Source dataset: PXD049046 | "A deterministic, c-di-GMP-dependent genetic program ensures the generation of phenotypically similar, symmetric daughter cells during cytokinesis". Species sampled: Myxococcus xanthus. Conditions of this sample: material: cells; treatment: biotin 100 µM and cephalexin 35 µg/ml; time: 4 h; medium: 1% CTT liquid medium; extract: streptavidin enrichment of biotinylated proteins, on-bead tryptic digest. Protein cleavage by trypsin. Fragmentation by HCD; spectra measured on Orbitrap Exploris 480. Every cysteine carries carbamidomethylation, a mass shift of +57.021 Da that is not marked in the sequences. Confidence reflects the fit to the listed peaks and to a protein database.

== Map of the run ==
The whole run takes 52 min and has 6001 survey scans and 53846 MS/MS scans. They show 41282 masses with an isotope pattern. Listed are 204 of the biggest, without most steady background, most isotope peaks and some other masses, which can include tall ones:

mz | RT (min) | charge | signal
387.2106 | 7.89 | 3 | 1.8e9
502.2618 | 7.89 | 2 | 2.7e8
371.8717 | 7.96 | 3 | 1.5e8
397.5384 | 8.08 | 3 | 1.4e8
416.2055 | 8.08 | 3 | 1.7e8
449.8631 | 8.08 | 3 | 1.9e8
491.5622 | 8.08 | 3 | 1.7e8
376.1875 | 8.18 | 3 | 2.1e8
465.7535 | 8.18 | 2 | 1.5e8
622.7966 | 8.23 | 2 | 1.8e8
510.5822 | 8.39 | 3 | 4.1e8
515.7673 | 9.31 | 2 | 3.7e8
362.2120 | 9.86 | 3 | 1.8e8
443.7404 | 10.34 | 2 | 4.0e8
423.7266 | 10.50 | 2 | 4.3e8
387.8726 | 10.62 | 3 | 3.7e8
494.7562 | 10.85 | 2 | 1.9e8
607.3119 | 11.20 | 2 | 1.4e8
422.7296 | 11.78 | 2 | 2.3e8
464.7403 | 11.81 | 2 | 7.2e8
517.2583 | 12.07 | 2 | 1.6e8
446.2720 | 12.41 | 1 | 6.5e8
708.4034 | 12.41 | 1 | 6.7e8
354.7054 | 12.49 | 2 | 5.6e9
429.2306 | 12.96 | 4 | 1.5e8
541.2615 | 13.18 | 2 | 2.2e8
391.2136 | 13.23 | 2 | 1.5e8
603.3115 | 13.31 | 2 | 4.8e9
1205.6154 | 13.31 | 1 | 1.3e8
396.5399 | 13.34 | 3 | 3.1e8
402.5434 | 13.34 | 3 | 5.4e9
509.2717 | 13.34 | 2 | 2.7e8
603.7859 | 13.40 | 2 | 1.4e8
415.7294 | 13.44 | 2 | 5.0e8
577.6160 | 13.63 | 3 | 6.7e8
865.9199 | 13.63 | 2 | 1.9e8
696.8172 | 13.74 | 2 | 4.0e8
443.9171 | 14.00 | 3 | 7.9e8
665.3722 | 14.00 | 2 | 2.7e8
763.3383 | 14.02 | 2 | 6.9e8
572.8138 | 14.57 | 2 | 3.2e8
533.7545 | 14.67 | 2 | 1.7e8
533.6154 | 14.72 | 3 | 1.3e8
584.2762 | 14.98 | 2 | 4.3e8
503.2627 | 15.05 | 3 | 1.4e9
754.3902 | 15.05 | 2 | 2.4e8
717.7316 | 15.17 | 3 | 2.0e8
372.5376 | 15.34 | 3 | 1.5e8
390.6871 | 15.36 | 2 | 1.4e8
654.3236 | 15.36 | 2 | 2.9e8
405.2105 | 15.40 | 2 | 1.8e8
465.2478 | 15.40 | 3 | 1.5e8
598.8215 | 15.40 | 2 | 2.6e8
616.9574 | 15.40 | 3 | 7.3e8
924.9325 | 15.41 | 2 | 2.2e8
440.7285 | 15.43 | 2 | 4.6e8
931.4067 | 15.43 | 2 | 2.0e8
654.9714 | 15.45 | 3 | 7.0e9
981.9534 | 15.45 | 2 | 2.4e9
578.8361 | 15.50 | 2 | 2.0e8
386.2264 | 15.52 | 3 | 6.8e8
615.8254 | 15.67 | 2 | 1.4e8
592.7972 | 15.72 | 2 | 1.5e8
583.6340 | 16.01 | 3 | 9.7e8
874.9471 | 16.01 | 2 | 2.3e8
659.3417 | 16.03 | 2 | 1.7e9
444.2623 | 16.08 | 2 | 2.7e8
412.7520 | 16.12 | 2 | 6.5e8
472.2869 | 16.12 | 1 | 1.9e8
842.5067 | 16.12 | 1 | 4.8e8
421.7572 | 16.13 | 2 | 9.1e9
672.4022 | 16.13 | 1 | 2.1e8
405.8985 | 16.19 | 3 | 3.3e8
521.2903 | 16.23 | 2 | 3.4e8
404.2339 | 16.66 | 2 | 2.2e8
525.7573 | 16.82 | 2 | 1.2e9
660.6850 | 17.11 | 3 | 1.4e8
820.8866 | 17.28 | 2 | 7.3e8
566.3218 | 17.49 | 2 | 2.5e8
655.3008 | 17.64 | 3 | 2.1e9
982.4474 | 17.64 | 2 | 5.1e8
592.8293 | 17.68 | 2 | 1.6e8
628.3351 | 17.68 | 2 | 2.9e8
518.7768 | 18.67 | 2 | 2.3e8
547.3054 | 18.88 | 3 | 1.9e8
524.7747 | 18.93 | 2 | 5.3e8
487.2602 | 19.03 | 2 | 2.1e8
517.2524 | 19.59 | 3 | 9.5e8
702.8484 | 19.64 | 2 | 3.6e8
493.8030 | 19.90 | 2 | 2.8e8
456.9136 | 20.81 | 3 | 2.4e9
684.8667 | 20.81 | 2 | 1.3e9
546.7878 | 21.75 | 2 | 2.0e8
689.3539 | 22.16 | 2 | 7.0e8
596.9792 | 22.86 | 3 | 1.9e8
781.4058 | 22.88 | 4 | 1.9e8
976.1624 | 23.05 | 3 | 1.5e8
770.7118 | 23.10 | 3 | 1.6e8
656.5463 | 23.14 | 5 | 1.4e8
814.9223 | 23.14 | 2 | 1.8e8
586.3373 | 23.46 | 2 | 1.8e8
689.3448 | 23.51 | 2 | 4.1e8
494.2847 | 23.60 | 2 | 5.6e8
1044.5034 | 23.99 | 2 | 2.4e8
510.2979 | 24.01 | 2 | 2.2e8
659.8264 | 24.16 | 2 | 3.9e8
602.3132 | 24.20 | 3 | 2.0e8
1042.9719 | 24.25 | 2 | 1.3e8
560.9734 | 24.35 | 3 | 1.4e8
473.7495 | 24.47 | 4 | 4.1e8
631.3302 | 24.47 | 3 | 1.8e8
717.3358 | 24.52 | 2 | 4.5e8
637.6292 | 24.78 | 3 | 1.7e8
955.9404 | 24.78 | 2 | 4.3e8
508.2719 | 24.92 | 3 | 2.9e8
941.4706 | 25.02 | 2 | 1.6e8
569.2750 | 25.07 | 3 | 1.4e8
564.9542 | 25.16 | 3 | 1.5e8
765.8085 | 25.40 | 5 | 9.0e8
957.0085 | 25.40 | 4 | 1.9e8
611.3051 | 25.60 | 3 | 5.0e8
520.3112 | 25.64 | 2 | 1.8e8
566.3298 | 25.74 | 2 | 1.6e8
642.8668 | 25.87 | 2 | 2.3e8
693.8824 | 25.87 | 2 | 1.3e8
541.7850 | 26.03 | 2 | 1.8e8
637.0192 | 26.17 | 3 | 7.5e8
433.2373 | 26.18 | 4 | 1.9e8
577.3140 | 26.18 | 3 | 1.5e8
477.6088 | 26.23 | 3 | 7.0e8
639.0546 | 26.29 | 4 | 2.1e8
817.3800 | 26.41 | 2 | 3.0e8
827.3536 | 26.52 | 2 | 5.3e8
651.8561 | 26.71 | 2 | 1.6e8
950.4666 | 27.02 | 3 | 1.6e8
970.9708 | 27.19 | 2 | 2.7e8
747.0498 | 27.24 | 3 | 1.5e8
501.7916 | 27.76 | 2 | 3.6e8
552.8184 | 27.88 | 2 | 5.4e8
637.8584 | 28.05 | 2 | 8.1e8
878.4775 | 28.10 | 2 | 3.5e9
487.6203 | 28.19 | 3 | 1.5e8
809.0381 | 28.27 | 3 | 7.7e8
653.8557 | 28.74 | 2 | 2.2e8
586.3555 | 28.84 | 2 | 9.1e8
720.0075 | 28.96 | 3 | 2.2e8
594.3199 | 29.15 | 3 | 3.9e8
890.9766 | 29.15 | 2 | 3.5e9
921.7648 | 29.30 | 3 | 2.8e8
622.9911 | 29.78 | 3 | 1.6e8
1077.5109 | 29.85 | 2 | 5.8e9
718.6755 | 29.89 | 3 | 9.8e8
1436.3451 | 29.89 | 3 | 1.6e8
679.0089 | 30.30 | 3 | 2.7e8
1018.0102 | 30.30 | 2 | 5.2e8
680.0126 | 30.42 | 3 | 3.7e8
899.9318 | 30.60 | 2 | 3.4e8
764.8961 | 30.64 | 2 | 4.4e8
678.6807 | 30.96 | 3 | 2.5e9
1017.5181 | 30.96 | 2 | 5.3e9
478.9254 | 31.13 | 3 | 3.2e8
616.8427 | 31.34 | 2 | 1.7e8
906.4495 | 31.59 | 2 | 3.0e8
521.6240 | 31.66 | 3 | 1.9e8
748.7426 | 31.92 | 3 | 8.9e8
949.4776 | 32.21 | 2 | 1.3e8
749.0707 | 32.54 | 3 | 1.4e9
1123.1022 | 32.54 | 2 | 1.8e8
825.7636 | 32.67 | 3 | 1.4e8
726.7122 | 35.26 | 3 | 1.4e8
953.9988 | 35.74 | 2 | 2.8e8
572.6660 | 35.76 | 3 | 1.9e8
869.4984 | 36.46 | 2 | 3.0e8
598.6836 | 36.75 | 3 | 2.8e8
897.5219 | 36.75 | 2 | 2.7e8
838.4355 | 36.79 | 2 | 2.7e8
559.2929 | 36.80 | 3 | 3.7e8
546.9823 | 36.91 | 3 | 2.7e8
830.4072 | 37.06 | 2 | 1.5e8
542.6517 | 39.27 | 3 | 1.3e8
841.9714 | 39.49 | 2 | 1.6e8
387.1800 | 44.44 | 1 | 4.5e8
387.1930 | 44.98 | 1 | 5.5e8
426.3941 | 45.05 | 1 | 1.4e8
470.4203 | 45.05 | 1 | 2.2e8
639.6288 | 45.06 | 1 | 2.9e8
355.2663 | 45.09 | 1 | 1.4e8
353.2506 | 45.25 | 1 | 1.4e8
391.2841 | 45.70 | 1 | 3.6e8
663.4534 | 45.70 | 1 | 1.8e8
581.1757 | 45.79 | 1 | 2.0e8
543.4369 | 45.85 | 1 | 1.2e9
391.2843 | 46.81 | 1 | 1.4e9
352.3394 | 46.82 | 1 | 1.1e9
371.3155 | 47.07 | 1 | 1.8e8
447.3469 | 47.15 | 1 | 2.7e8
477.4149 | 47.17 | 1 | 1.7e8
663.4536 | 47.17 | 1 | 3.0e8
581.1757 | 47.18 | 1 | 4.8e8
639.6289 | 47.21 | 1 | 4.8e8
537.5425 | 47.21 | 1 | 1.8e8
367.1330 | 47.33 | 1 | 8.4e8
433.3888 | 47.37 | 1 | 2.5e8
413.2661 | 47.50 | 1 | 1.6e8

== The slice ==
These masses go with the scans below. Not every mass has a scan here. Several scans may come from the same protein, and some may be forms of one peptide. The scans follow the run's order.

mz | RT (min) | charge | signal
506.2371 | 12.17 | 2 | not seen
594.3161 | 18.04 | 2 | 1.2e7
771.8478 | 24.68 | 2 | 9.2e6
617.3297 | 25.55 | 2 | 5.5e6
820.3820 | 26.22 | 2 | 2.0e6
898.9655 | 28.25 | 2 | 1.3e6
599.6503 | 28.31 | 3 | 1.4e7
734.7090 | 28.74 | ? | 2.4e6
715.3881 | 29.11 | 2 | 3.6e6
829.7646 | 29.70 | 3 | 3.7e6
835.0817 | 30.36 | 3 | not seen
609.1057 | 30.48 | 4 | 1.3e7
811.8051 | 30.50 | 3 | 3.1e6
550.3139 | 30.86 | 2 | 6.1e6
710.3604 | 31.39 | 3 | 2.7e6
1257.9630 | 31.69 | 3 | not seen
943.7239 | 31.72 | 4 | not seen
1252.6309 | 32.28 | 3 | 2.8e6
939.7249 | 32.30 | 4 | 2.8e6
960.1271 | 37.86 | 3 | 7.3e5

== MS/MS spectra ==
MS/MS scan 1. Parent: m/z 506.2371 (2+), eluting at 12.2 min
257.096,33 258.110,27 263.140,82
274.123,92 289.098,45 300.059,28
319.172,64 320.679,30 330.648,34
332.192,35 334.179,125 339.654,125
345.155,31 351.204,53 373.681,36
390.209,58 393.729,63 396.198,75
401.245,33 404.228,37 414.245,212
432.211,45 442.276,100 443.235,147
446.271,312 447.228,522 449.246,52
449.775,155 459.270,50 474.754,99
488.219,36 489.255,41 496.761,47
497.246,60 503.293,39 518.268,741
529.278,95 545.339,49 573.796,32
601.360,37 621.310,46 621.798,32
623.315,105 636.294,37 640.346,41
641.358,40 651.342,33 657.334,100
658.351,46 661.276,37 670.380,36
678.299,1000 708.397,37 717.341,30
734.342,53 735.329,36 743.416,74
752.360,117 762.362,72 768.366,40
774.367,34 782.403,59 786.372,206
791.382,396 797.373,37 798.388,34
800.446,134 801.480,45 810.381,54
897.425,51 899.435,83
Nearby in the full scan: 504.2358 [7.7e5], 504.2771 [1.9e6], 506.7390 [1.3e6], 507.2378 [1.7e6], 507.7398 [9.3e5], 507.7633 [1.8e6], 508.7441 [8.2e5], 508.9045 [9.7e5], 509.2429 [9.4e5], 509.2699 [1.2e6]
Top candidate: GYLCAGASGR
P(correct): 0.99
Identified fragments: {"678.299": "y7", "518.268": "y6", "447.228": "y5", "791.382": "y8", "339.654": "y7^2", "334.179": "b3", "274.123": "int(LC)", "396.198": "y8^2", "319.172": "y3", "390.209": "y4", "289.098": "int(CAG)", "661.276": "y7-NH3", "330.648": "y7-H2O^2"}

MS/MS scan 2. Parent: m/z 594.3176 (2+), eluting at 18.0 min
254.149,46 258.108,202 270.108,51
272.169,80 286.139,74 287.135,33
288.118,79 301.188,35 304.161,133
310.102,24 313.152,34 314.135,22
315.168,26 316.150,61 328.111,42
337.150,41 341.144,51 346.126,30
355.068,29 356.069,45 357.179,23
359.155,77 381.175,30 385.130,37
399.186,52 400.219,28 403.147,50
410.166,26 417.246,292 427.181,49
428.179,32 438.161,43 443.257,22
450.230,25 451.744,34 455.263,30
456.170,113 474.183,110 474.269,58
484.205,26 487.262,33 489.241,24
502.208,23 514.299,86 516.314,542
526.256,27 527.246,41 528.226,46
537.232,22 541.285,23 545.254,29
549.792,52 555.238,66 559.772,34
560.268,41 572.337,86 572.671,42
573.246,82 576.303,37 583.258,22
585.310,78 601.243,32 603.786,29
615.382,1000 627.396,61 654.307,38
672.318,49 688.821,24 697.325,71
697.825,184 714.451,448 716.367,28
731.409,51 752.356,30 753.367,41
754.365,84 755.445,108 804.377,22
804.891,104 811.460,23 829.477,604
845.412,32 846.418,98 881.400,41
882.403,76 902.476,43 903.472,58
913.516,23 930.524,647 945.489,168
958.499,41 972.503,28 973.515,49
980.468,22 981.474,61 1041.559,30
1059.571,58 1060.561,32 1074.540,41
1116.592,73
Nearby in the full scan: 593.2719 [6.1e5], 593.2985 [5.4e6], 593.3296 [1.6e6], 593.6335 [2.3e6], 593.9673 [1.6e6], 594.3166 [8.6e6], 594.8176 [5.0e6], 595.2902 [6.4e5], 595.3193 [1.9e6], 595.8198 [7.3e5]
Top candidate: AGETDVVVLER
P(correct): 0.99
Identified fragments: {"615.382": "y5", "930.524": "y8", "829.477": "y7", "516.314": "y4", "714.451": "y6", "417.246": "y3", "258.108": "b3", "304.161": "y2", "456.170": "b5-H2O", "474.183": "b5", "573.246": "b6", "288.118": "int(GET)", "585.310": "precursor-H2O^2", "359.155": "b4", "1116.592": "y10", "555.238": "b6-H2O", "316.150": "int(TDV)", "1059.571": "y9", "549.792": "y10-H2O^2", "341.144": "b4-H2O", "270.108": "int(GET-H2O)", "403.147": "int(GETD)", "672.318": "b7", "328.111": "int(ETD-H2O)", "654.307": "b7-H2O", "287.135": "y2-NH3", "1041.559": "y9-H2O", "346.126": "int(ETD)", "545.254": "a6", "400.219": "y3-NH3", "811.460": "y7-H2O"}

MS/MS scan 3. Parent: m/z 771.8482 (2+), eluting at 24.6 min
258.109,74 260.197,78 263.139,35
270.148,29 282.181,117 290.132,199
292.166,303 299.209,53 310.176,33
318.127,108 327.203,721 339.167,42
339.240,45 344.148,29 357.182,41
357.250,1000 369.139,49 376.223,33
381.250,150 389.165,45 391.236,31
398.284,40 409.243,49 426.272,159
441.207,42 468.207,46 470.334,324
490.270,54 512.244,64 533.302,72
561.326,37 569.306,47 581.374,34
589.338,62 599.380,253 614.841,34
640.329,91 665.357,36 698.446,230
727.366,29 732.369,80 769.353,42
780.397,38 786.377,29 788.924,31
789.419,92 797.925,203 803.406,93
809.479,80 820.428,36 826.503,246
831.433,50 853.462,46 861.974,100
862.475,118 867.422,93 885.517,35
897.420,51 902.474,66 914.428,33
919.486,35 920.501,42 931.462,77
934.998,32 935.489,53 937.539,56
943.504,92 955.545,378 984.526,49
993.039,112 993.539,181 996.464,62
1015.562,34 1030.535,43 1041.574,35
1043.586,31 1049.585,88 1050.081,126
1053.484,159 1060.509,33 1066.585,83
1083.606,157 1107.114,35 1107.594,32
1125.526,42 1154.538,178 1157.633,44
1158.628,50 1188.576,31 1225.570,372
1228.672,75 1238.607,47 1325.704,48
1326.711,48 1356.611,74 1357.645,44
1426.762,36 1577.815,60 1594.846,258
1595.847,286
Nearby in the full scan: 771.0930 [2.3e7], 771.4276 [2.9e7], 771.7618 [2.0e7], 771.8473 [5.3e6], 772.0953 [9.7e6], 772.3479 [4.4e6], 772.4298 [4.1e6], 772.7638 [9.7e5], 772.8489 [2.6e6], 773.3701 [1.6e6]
Top candidate: WMATGESDELFTR
P(correct): 0.90
Identified fragments: {"1225.570": "y11", "290.132": "a2", "1154.538": "y10", "1053.484": "y9", "318.127": "b2", "867.422": "y7", "1356.611": "y12", "996.464": "y8", "389.165": "b3", "780.397": "y6", "665.357": "y5"}
Further peaks fit a co-eluting peptide: VNIVYKPATGNAQEQVELPLK, charge 3, m/z 771.09; its peaks: y2 260.197, b3 327.203, y3 357.250, b4 426.272, y4 470.334, b5 589.338, y5 599.380, y6 698.446, y7 826.503, b8 885.517, y8 955.545, b10 1043.586, y9 1083.606, b11 1157.633, b12 1228.672, y12 1325.704, y13 1426.762, y15 1594.846

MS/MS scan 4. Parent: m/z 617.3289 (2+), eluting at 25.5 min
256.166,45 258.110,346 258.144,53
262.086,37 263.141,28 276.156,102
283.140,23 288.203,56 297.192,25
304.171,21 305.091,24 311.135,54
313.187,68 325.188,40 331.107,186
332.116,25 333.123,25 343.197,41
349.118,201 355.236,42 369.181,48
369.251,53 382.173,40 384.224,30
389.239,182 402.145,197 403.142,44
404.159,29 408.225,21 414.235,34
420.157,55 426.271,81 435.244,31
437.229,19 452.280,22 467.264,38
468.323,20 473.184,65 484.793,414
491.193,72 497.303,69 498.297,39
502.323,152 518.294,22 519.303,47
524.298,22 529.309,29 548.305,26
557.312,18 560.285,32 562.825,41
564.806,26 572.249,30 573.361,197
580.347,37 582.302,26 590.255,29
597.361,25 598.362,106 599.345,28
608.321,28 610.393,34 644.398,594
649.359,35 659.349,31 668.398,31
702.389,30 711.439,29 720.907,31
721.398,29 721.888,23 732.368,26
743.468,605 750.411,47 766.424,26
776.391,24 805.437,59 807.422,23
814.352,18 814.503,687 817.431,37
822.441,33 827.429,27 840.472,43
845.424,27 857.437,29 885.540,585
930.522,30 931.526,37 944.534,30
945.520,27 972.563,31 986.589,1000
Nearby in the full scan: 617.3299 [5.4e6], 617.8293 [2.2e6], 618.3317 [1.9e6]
Top candidate: SCTAAVAALLEK
P(correct): 0.99
Identified fragments: {"986.589": "y10", "814.503": "y8", "743.468": "y7", "644.398": "y6", "885.540": "y9", "484.793": "y10-H2O^2", "349.118": "b3", "402.145": "b4-H2O", "573.361": "y5", "331.107": "b3-H2O", "389.239": "y3", "502.323": "y4", "276.156": "y2", "491.193": "b5", "313.187": "int(AAVA)", "473.184": "b5-H2O", "420.157": "b4", "258.144": "y2-H2O", "369.251": "int(AALL)", "256.166": "int(AAL)", "355.236": "int(VAAL)", "343.197": "int(TAAV)", "262.086": "int(CT)", "572.249": "b6-H2O", "404.159": "int(CTAA)", "590.255": "b6", "608.321": "precursor-H2O^2", "845.424": "b9", "564.806": "y11-H2O^2", "333.123": "int(CTA)"}

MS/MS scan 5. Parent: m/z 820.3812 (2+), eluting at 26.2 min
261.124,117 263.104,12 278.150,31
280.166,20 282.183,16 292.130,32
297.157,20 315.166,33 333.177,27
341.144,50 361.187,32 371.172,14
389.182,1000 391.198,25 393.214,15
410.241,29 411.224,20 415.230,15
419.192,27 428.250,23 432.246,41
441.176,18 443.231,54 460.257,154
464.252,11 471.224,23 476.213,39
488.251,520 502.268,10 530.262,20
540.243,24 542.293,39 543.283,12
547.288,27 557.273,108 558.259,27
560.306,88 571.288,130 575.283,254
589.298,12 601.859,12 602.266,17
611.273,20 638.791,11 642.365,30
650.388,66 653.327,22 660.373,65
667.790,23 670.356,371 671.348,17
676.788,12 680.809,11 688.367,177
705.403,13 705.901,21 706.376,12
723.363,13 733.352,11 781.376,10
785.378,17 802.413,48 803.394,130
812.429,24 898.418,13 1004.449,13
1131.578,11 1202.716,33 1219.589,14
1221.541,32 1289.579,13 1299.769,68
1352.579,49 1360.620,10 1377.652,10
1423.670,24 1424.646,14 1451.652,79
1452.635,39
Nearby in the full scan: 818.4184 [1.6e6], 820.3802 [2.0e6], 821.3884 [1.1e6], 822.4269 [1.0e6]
Top candidate: DFGTGTLEREDMVIG
P(correct): 0.90
Identified fragments: {"1451.652": "b13", "1352.579": "b12", "292.130": "a3", "1221.541": "b11", "667.790": "b12-H2O^2", "611.273": "b11^2", "602.266": "b11-H2O^2", "1219.589": "y11", "263.104": "b2", "676.788": "b12^2", "1360.620": "y13-NH3", "1377.652": "y13"}

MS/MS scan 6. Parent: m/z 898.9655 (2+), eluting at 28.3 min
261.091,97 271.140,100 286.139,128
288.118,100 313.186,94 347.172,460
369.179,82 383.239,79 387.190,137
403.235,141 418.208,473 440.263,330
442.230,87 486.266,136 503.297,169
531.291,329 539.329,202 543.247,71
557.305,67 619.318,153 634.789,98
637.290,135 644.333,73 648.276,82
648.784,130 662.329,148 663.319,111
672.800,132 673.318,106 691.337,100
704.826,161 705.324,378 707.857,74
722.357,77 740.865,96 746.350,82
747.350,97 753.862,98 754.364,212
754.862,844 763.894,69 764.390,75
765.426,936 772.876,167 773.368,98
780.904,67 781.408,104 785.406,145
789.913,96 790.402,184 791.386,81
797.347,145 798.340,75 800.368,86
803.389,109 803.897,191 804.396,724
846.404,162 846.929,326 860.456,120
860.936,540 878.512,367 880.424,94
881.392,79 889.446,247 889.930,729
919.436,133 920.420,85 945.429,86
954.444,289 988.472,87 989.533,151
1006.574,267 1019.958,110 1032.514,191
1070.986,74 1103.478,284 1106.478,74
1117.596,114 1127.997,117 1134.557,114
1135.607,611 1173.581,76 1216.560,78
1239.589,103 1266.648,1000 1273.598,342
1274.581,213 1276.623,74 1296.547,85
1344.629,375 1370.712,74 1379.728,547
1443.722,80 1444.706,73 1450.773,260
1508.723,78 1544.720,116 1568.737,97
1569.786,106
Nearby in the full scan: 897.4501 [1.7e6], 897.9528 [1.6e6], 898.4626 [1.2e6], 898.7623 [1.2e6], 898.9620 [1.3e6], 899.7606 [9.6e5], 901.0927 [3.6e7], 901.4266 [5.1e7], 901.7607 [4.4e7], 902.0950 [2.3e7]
Top candidate: FAQALMEQLPEVGHVK
P(correct): 0.90
Identified fragments: {"1266.648": "y11", "765.426": "y7", "1135.607": "y10", "1379.728": "y12", "418.208": "b4", "347.172": "b3", "878.512": "y8", "440.263": "y4", "531.291": "b5", "1006.574": "y9", "1450.773": "y13", "539.329": "y5", "1032.514": "b9", "503.297": "a5", "619.318": "int(PEVGHV)", "989.533": "y9-NH3", "662.329": "b6", "919.436": "b8", "286.139": "int(EVG)", "1117.596": "y10-H2O", "781.408": "y14-NH3^2", "271.140": "int(AQA)", "773.368": "b7-H2O", "789.913": "y14^2", "313.186": "int(QAL)", "791.386": "b7", "383.239": "y3", "780.904": "y14-H2O^2"}

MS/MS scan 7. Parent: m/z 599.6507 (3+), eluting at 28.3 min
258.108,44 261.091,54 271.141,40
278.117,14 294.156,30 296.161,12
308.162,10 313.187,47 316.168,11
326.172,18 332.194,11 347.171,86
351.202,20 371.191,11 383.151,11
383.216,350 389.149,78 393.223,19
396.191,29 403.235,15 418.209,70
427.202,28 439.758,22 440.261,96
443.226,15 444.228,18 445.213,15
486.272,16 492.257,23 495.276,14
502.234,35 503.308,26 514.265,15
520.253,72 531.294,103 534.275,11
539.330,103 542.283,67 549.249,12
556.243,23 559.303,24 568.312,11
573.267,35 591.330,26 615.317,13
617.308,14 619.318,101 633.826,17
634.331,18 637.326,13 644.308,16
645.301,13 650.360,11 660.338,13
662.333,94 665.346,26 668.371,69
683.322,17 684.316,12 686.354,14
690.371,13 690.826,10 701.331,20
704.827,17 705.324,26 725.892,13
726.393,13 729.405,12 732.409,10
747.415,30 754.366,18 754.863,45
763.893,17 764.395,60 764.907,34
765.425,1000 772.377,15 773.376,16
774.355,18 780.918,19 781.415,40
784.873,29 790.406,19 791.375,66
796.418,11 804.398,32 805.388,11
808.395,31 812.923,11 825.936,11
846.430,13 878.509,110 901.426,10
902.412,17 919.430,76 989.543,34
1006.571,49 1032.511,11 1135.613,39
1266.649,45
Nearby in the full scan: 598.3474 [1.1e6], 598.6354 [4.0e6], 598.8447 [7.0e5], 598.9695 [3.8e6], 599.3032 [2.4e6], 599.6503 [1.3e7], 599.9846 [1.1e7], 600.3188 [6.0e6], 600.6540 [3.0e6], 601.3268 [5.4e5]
Same neutral mass as scan 6, in a different charge state and at about the same time. Recurring here: that scan's b9, y4, y5, y7, y8, y9, y10 and y11.
Top candidate: FAQALMEQLPEVGHVK
P(correct): 0.99
Identified fragments: {"765.425": "y7", "383.216": "y7^2", "878.509": "y8", "539.330": "y5", "531.294": "b5", "619.318": "int(PEVGHV)", "440.261": "y4", "662.333": "b6", "347.171": "b3", "389.149": "int(MEQ)", "919.430": "b8", "520.253": "int(PEVGH)", "418.209": "b4", "668.371": "y6", "791.375": "b7", "261.091": "int(ME)", "1006.571": "y9", "313.187": "int(QAL)", "1266.649": "y11", "258.108": "int(EQ)", "271.141": "int(AQA)", "1135.613": "y10", "502.234": "int(LMEQ)", "989.543": "y9-NH3", "294.156": "int(VGH)", "747.415": "y7-H2O", "559.303": "y10-H2O^2", "439.758": "y8^2", "780.918": "y14-H2O^2", "393.223": "int(VGHV)", "326.172": "int(PEV)", "774.355": "b7-NH3", "634.331": "y11^2 13C", "444.228": "int(QALM)", "902.412": "b8-NH3", "633.826": "y11^2", "445.213": "int(ALME)", "514.265": "b5-NH3", "495.276": "y9-NH3^2", "726.393": "y13^2 13C", "690.371": "y12^2", "725.892": "y13^2", "645.301": "b6-NH3", "1032.511": "b9", "650.360": "y6-H2O", "371.191": "int(EQL)", "568.312": "y10^2", "316.168": "int(ALM)", "901.426": "b8-H2O", "308.162": "int(PEV-H2O)"}

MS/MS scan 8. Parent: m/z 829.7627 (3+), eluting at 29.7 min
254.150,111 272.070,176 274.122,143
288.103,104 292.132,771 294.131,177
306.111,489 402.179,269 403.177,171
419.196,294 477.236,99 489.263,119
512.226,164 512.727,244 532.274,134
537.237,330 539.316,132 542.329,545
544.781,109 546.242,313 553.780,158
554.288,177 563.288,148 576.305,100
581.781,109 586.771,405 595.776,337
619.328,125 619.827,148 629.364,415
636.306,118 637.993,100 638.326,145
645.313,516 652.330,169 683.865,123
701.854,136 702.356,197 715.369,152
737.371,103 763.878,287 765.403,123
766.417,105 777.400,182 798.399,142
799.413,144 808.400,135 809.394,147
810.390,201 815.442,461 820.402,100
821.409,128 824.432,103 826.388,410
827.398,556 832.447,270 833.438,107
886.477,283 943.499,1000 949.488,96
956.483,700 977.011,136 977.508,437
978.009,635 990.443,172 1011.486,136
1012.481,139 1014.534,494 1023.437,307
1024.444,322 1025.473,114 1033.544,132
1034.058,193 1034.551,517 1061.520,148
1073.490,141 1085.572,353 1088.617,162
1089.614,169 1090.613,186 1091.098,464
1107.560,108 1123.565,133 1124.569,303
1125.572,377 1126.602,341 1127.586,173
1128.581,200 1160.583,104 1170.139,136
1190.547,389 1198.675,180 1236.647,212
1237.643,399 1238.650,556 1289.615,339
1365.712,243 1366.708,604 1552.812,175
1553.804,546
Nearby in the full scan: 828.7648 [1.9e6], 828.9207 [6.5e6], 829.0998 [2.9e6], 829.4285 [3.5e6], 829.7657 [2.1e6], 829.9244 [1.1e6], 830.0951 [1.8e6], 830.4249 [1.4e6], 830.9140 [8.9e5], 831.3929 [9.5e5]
Top candidate: TTRGDIACDTVVLAAGAWSPQVAK
P(correct): 0.99
Identified fragments: {"943.499": "y9", "542.329": "y5", "645.313": "b12^2", "1014.534": "y10", "815.442": "y7", "629.364": "y6", "586.771": "b11-H2O^2", "1190.547": "b11", "1085.572": "y11", "1289.615": "b12", "595.776": "b11^2", "537.237": "b10-H2O^2", "546.242": "b10^2", "763.878": "b15-H2O^2", "886.477": "y8", "402.179": "int(GAWS)", "702.356": "b13^2 13C", "715.369": "b7", "701.854": "b13^2", "636.306": "b12-H2O^2", "737.371": "b14^2"}
Further peaks fit a co-eluting peptide: M(ox)SALLGNTKPGASLSFQLYQDVK, charge 3, m/z 828.76; its peaks: b3 306.111, b4 419.196, y4 489.263, y5 652.330

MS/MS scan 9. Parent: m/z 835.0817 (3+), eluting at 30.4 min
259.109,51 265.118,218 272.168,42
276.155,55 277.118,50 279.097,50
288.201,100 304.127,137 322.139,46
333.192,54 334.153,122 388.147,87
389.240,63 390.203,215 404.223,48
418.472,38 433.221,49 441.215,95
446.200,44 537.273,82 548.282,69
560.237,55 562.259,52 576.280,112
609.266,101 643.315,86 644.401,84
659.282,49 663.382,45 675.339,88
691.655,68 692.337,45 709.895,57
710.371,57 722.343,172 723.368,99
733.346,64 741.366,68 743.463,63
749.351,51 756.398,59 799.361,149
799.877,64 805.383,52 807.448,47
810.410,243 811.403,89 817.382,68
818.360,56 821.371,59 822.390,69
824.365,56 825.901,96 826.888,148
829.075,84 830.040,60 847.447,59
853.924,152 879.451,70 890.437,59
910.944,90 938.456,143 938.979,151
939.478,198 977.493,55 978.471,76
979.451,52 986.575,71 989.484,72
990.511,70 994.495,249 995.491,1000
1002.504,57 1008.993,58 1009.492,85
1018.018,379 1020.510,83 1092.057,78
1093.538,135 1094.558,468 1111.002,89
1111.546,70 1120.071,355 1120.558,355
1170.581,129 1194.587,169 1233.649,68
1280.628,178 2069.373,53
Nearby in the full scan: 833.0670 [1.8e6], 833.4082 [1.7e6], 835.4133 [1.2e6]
Against scan 4, this peptide measures about 1269.58 Da heavier. Shared peaks include scan 4's y2, y3, y6, y7 and y10.
Top candidate: YTGFGTGICQGKSCTAAVAALLEK
P(correct): 0.99
Identified fragments: {"1018.018": "y20^2", "1120.071": "y22^2", "265.118": "b2", "939.478": "y18^2 13C", "853.924": "y16^2", "938.979": "y18^2", "304.127": "b3-H2O", "1170.581": "y23^2", "609.266": "b6-H2O", "1009.492": "y20-NH3^2", "829.075": "precursor-H2O^3", "644.401": "y6", "986.575": "y10", "1111.546": "y22-NH3^2", "1233.649": "y12", "389.240": "y3", "743.463": "y7", "709.895": "y14^2", "276.155": "y2", "322.139": "b3"}

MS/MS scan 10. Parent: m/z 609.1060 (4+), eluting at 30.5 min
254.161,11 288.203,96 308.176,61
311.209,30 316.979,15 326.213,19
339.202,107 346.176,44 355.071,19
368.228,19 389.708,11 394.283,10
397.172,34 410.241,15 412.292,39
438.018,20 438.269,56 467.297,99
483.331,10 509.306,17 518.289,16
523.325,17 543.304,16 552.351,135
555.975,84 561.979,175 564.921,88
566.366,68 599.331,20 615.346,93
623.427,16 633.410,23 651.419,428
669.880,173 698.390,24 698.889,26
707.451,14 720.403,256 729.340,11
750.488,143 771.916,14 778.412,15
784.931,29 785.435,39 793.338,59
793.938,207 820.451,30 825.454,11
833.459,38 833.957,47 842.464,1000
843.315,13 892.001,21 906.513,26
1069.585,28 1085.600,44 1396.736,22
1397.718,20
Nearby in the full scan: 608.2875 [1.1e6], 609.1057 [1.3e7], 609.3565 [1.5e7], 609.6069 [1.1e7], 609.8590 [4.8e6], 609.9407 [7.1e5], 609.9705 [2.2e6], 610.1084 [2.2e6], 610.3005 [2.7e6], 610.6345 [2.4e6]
Top candidate: ALKPAAVVPFTPRPPLYPTELR
P(correct): 0.99
Identified fragments: {"842.464": "y14^2", "651.419": "b7", "720.403": "y12^2", "793.938": "y13^2", "561.979": "y14^3", "669.880": "y11^2", "750.488": "b8", "552.351": "b6", "339.202": "int(PAAV)", "288.203": "y2", "615.346": "y5", "308.176": "y5^2", "438.269": "int(PAAVV)", "833.957": "y14-NH3^2", "346.176": "int(PFT)", "1085.600": "y9", "785.435": "y13-H2O^2 13C", "833.459": "y14-H2O^2", "784.931": "y13-H2O^2", "633.410": "b7-H2O", "892.001": "y15^2", "599.331": "int(PFTPR)", "368.228": "int(KPAA)", "326.213": "b7^2", "518.289": "y4", "543.304": "y9^2", "623.427": "a7", "778.412": "y6", "254.161": "int(PR)", "389.708": "y6^2"}

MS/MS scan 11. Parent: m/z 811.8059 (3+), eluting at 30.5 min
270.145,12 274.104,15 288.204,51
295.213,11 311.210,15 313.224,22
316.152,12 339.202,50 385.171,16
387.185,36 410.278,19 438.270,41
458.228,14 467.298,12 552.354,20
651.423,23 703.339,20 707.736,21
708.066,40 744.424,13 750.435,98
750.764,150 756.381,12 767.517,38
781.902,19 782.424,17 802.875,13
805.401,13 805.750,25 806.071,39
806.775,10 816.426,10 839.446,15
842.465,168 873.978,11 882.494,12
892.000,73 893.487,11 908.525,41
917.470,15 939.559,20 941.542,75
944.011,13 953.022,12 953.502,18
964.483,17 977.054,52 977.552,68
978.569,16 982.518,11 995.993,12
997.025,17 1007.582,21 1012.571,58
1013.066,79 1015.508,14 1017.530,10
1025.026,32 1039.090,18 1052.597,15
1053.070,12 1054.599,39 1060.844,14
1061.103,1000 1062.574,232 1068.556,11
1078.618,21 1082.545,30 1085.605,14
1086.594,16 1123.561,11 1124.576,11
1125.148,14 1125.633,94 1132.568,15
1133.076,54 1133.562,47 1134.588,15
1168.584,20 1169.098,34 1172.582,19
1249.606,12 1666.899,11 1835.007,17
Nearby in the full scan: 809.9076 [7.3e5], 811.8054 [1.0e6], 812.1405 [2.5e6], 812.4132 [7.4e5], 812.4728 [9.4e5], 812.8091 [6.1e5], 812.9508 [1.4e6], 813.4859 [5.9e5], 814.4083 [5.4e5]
The same neutral mass as scan 10, in a different charge state and at about the same time. The peaks in common include that scan's b6, b7, y2, y9, y14^2 and y15^2.
Top candidate: ALKPAAVVPFTPRPPLYPTELR
P(correct): 0.90
Identified fragments: {"1061.103": "y19^2", "842.465": "y14^2", "750.764": "y20^3 13C", "750.435": "y20^3", "1013.066": "y18^2 13C", "941.542": "y16^2", "892.000": "y15^2", "977.552": "y17^2 13C", "1012.571": "y18^2", "977.054": "y17^2", "288.204": "y2", "339.202": "int(PAAV)", "438.270": "int(PAAVV)", "708.066": "y19^3 13C", "651.423": "b7", "313.224": "b3", "707.736": "y19^3", "1078.618": "b11-NH3", "552.354": "b6", "410.278": "b4", "1052.597": "y19-NH3^2", "1125.148": "y20^2", "1085.605": "y9", "1666.899": "y14-NH3", "295.213": "b3-H2O"}

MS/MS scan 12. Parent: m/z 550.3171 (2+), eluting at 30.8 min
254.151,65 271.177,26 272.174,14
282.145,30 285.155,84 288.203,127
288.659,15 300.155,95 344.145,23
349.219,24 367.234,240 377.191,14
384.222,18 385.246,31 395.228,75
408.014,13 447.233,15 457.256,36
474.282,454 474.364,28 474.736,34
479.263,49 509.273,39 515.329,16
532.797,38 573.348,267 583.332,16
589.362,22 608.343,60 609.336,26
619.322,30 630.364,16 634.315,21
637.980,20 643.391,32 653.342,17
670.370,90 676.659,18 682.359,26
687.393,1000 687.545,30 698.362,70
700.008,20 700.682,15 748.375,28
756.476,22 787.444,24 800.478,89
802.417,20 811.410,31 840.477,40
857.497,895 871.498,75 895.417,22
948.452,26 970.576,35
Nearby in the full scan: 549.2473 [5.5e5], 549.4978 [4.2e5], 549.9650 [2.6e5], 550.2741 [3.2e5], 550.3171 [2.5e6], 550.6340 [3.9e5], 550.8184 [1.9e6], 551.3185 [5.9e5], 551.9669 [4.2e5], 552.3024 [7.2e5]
Top candidate: ELGINVWLR
P(correct): 0.99
Identified fragments: {"687.393": "y5", "857.497": "y7", "474.282": "y3", "573.348": "y4", "288.203": "y2", "300.155": "b3", "670.370": "y5-NH3", "800.478": "y6", "285.155": "int(GIN)", "395.228": "b4-H2O", "608.343": "b6-H2O", "840.477": "y7-NH3", "509.273": "b5-H2O", "457.256": "y3-NH3", "970.576": "y8", "282.145": "b3-H2O", "271.177": "y2-NH3", "384.222": "int(GINV)"}
Further peaks fit a co-eluting peptide: DIDIQNLLR, charge 2, m/z 550.31; its peaks: b3 344.145, y4 515.329, y5 643.391, y6 756.476, y7 871.498

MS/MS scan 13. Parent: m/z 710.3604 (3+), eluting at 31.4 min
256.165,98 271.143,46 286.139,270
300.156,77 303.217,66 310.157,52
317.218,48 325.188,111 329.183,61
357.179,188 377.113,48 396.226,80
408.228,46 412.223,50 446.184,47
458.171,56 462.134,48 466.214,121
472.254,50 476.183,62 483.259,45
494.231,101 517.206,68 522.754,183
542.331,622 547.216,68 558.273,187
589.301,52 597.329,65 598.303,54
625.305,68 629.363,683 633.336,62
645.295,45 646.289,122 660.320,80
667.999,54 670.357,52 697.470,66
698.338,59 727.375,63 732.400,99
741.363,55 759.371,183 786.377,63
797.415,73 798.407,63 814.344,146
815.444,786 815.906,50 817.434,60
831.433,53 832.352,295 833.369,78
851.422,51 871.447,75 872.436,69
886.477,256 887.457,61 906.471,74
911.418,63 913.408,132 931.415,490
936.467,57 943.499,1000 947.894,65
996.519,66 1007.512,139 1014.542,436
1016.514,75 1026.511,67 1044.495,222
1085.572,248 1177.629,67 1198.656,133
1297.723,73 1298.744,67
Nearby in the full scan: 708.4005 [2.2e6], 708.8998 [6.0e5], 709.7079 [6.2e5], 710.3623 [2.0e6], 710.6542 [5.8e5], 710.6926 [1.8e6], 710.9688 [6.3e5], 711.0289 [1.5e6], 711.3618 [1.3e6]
Against scan 8, this peptide measures about 358.21 Da lighter. The peaks in common include that scan's y5, y6, y7, y8, y9, y10 and y11. Moved by the same mass: that scan's b11 to 832.352 (b8 here), b12 to 931.415 (b9 here).
Top candidate: GDIACDTVVLAAGAWSPQVAK
P(correct): 0.99
Identified fragments: {"943.499": "y9", "815.444": "y7", "629.363": "y6", "542.331": "y5", "931.415": "b9", "1014.542": "y10", "832.352": "b8", "286.139": "b3", "886.477": "y8", "1085.572": "y11", "1044.495": "b10", "357.179": "b4", "814.344": "b8-H2O", "1198.656": "y12", "913.408": "b9-H2O", "325.188": "int(PQV)", "256.165": "int(LAA)", "396.226": "int(PQVA)", "300.156": "int(DIA)", "1016.514": "a10", "1297.723": "y13", "517.206": "b5", "996.519": "y10-H2O", "798.407": "y7-NH3", "476.183": "int(CDTV)", "329.183": "a4", "472.254": "y9^2", "317.218": "y3", "377.113": "int(CDT)", "408.228": "y7^2"}

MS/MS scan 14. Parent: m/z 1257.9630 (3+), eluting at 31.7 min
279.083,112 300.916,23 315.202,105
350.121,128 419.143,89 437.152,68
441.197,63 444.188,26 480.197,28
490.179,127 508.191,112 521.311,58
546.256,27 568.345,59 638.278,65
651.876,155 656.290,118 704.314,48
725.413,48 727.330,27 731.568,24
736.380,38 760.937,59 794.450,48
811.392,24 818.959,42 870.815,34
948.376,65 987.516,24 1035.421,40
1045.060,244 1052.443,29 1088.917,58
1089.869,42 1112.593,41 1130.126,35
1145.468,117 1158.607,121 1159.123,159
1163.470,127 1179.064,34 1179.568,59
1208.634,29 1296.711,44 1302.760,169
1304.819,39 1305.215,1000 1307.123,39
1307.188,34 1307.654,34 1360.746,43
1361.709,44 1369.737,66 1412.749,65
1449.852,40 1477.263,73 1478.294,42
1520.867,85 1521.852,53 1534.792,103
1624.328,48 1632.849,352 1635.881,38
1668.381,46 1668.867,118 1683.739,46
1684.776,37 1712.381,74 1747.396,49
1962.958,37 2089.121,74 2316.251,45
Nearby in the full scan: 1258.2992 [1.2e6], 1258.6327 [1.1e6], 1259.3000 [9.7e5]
Top candidate: M(ox)MASAPVDESQPPVGGLPQEVDAFPAALRPEGPVPAK
P(correct): 0.65
Other contenders: MM(ox)ASAPVDESQPPVGGLPQEVDAFPAALRPEGPVPAK (0.35)
The doubt is over which residue is modified.
Identified fragments, taking the likeliest candidate: {"1305.215": "y26^2", "1632.849": "y32^2", "1045.060": "y20^2", "1302.760": "y13", "651.876": "y13^2", "350.121": "b3", "1163.470": "b11", "490.179": "b5-H2O", "1158.607": "y23^2", "656.290": "int(PVDESQ)", "1145.468": "b11-H2O", "508.191": "b5", "279.083": "b2", "315.202": "y3", "1534.792": "y30^2", "419.143": "b4-H2O", "1520.867": "y15", "2089.121": "y20", "1477.263": "y29^2", "437.152": "b4", "948.376": "b9", "1412.749": "y28^2", "441.197": "int(PVDE)", "568.345": "y6", "760.937": "y15^2", "521.311": "int(PPVGGL)", "1747.396": "y35^2", "794.450": "y8", "704.314": "b7", "725.413": "y14^2", "1624.328": "y32-NH3^2", "1668.381": "y33^2", "1683.739": "b17", "2316.251": "y23", "1296.711": "y26-NH3^2", "1360.746": "y27-NH3^2", "1035.421": "b10", "1635.881": "y16", "1130.126": "y22^2", "480.197": "a5", "444.188": "b5-CH4SO", "987.516": "y19-H2O^2"}

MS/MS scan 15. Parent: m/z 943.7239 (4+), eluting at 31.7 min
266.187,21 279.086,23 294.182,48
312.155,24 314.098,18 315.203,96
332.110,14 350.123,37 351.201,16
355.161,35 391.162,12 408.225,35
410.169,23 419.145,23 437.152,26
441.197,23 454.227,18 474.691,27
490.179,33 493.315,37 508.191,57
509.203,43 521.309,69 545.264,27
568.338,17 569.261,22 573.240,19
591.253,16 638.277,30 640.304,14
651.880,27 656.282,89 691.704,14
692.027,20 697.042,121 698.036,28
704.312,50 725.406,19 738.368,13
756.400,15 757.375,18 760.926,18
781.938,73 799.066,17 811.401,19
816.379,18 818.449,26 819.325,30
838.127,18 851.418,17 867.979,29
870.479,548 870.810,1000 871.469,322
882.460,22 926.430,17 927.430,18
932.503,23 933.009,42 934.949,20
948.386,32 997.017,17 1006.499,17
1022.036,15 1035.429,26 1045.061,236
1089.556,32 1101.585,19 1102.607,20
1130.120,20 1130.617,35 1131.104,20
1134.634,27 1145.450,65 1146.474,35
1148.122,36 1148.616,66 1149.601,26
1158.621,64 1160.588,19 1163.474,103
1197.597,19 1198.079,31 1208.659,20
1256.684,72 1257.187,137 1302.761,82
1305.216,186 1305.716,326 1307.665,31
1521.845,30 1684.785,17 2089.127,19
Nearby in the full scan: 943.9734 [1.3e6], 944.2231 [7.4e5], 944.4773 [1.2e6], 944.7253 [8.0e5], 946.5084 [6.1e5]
Top candidate: M(ox)MASAPVDESQPPVGGLPQEVDAFPAALRPEGPVPAK
P(correct): 0.60
Other contenders: MM(ox)ASAPVDESQPPVGGLPQEVDAFPAALRPEGPVPAK (0.35)
The doubt is over which residue is modified.
Identified fragments, taking the likeliest candidate: {"870.810": "y26^3 13C", "870.479": "y26^3", "1305.716": "y26^2 13C", "1045.061": "y20^2", "1305.216": "y26^2", "1257.187": "y25^2 13C", "697.042": "y20^3", "1163.474": "b11", "315.203": "y3", "1302.761": "y13", "1256.684": "y25^2", "521.309": "int(PPVGGL)", "1145.450": "b11-H2O", "1158.621": "y23^2", "508.191": "b5", "704.312": "b7", "294.182": "int(PPV)", "933.009": "y18^2 13C", "350.123": "b3", "355.161": "int(PQE)", "408.225": "int(PPVGG)", "1130.617": "y22^2 13C", "490.179": "b5-H2O", "948.386": "b9", "819.325": "b8", "867.979": "y17^2", "651.880": "y13^2", "437.152": "b4", "818.449": "y16^2", "1035.429": "b10", "1149.601": "y23-H2O^2", "312.155": "int(PVD)", "441.197": "int(PVDE)", "932.503": "y18^2", "279.086": "b2", "419.145": "b4-H2O", "569.261": "int(PQEVD)", "1130.120": "y22^2", "725.406": "y14^2", "1101.585": "y21^2", "2089.127": "y20", "838.127": "y25^3", "760.926": "y15^2", "568.338": "y6", "351.201": "int(PPVG)", "332.110": "b3-H2O"}

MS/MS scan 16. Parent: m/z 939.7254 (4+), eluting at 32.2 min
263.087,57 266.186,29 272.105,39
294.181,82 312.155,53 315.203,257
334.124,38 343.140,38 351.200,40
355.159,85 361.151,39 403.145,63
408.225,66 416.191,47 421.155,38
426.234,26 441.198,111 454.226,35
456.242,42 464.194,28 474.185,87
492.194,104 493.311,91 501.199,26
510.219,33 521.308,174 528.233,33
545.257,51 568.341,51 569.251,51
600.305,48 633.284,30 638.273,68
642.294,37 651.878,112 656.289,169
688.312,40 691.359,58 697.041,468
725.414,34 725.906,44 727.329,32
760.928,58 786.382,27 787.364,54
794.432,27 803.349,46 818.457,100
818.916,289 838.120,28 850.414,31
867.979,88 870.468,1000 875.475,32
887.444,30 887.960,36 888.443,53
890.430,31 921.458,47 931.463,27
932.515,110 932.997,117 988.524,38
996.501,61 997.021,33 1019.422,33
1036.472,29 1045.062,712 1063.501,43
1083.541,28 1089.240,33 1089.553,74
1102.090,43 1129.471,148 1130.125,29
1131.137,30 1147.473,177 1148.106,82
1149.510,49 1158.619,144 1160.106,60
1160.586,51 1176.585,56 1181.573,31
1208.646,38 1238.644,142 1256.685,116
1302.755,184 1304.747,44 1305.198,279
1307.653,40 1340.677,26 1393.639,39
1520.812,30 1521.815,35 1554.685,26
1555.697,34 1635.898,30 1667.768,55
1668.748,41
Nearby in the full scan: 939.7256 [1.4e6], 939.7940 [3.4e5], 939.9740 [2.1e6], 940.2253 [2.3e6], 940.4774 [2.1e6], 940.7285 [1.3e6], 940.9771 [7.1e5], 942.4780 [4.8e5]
Top candidate: MMASAPVDESQPPVGGLPQEVDAFPAALRPEGPVPAK
P(correct): 0.99
Identified fragments: {"870.468": "y26^3", "1045.062": "y20^2", "697.041": "y20^3", "1305.198": "y26^2", "315.203": "y3", "1302.755": "y13", "1147.473": "b11", "521.308": "int(PPVGGL)", "656.289": "int(PVDESQ)", "1129.471": "b11-H2O", "1158.619": "y23^2", "1256.685": "y25^2", "651.878": "y13^2", "441.198": "int(PVDE)", "932.515": "y18^2", "492.194": "b5", "818.457": "y16^2", "867.979": "y17^2", "474.185": "b5-H2O", "355.159": "int(PQE)", "294.181": "int(PPV)", "408.225": "int(PPVGG)", "403.145": "b4-H2O", "760.928": "y15^2", "263.087": "b2", "1667.768": "b17", "312.155": "int(PVD)", "568.341": "y6", "803.349": "b8", "688.312": "b7", "351.200": "int(PPVG)", "361.151": "int(MASA)", "334.124": "b3", "421.155": "b4", "454.226": "int(PQEV)", "725.414": "y14^2", "1555.697": "b16 13C", "1019.422": "b10", "528.233": "int(PVDES)", "1635.898": "y16", "1130.125": "y22^2", "838.120": "y25^3", "794.432": "y8", "1554.685": "b16"}

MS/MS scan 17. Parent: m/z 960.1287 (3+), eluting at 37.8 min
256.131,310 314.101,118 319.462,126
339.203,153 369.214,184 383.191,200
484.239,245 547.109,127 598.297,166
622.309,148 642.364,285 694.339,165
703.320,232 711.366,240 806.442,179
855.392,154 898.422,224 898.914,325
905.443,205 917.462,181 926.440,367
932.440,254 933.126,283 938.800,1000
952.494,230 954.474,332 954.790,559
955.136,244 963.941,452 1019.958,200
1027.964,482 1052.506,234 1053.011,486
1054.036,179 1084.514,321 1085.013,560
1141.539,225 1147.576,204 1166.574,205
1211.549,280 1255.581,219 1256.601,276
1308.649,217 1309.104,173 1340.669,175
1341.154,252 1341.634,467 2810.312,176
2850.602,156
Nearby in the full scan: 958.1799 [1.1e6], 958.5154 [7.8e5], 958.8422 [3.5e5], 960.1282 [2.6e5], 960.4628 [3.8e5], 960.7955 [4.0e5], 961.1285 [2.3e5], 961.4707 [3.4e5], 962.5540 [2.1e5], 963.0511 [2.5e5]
Top candidate: TPGLDNLLQMSGFVGHGFM(ox)M(ox)APAVAER
P(correct): 0.90
Identified fragments: {"1085.013": "y20^2 13C", "1053.011": "y20-CH4SO^2 13C", "1027.964": "y19^2", "1341.634": "y13-CH4SO", "963.941": "y18^2", "926.440": "y26^3", "1084.514": "y20^2", "256.131": "b3", "642.364": "y6", "1211.549": "y11", "484.239": "b5", "711.366": "b7", "1052.506": "y20-CH4SO^2", "703.320": "y13^2", "952.494": "b9", "898.422": "y17^2", "1255.581": "y23^2", "383.191": "int(PGLD)", "369.214": "b4", "806.442": "b8-H2O", "694.339": "b7-NH3", "339.203": "int(APAV)"}

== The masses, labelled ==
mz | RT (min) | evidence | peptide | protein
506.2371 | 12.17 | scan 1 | GYLCAGASGR | Sarcosine oxidase, beta subunit family protein (Q1D5D0)
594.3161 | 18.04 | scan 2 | AGETDVVVLER | Sarcosine oxidase, beta subunit family protein (Q1D5D0)
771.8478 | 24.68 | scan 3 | WMATGESDELFTR | Sarcosine oxidase, beta subunit family protein (Q1D5D0)
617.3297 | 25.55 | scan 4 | SCTAAVAALLEK | Sarcosine oxidase, beta subunit family protein (Q1D5D0)
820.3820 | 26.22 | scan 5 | DFGTGTLEREDMVIG | Sarcosine oxidase, beta subunit family protein (Q1D5D0)
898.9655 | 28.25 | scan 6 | FAQALMEQLPEVGHVK | Sarcosine oxidase, beta subunit family protein (Q1D5D0)
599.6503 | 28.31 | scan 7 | FAQALMEQLPEVGHVK | Sarcosine oxidase, beta subunit family protein (Q1D5D0)
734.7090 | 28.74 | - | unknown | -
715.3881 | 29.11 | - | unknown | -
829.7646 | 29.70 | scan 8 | TTRGDIACDTVVLAAGAWSPQVAK | Sarcosine oxidase, beta subunit family protein (Q1D5D0)
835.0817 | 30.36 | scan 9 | YTGFGTGICQGKSCTAAVAALLEK | Sarcosine oxidase, beta subunit family protein (Q1D5D0)
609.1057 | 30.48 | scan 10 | ALKPAAVVPFTPRPPLYPTELR | Sarcosine oxidase, beta subunit family protein (Q1D5D0)
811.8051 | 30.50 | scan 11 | ALKPAAVVPFTPRPPLYPTELR | Sarcosine oxidase, beta subunit family protein (Q1D5D0)
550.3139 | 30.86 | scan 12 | ELGINVWLR | Sarcosine oxidase, beta subunit family protein (Q1D5D0)
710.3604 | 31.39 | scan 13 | GDIACDTVVLAAGAWSPQVAK | Sarcosine oxidase, beta subunit family protein (Q1D5D0)
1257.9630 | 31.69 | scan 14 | M(ox)MASAPVDESQPPVGGLPQEVDAFPAALRPEGPVPAK (site uncertain) | Sarcosine oxidase, beta subunit family protein (Q1D5D0)
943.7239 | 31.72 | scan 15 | M(ox)MASAPVDESQPPVGGLPQEVDAFPAALRPEGPVPAK (site uncertain) | Sarcosine oxidase, beta subunit family protein (Q1D5D0)
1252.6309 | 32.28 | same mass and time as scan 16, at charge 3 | MMASAPVDESQPPVGGLPQEVDAFPAALRPEGPVPAK | Sarcosine oxidase, beta subunit family protein (Q1D5D0)
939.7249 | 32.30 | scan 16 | MMASAPVDESQPPVGGLPQEVDAFPAALRPEGPVPAK | Sarcosine oxidase, beta subunit family protein (Q1D5D0)
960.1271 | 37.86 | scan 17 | TPGLDNLLQMSGFVGHGFM(ox)M(ox)APAVAER | Sarcosine oxidase, beta subunit family protein (Q1D5D0)

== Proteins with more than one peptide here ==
- Scans 1, 2, 3, 4, 5, 6, 7, 8, 9, 10, 11, 12, 13, 14, 15, 16 and 17: 13 peptides of Sarcosine oxidase, beta subunit family protein (MXAN_3963, Q1D5D0). These scans cover residues 34-57, 60-118, 140-160, 191-199, 303-326, 397-412, 434-460, 464-476 and 491-505 of its 505 residues.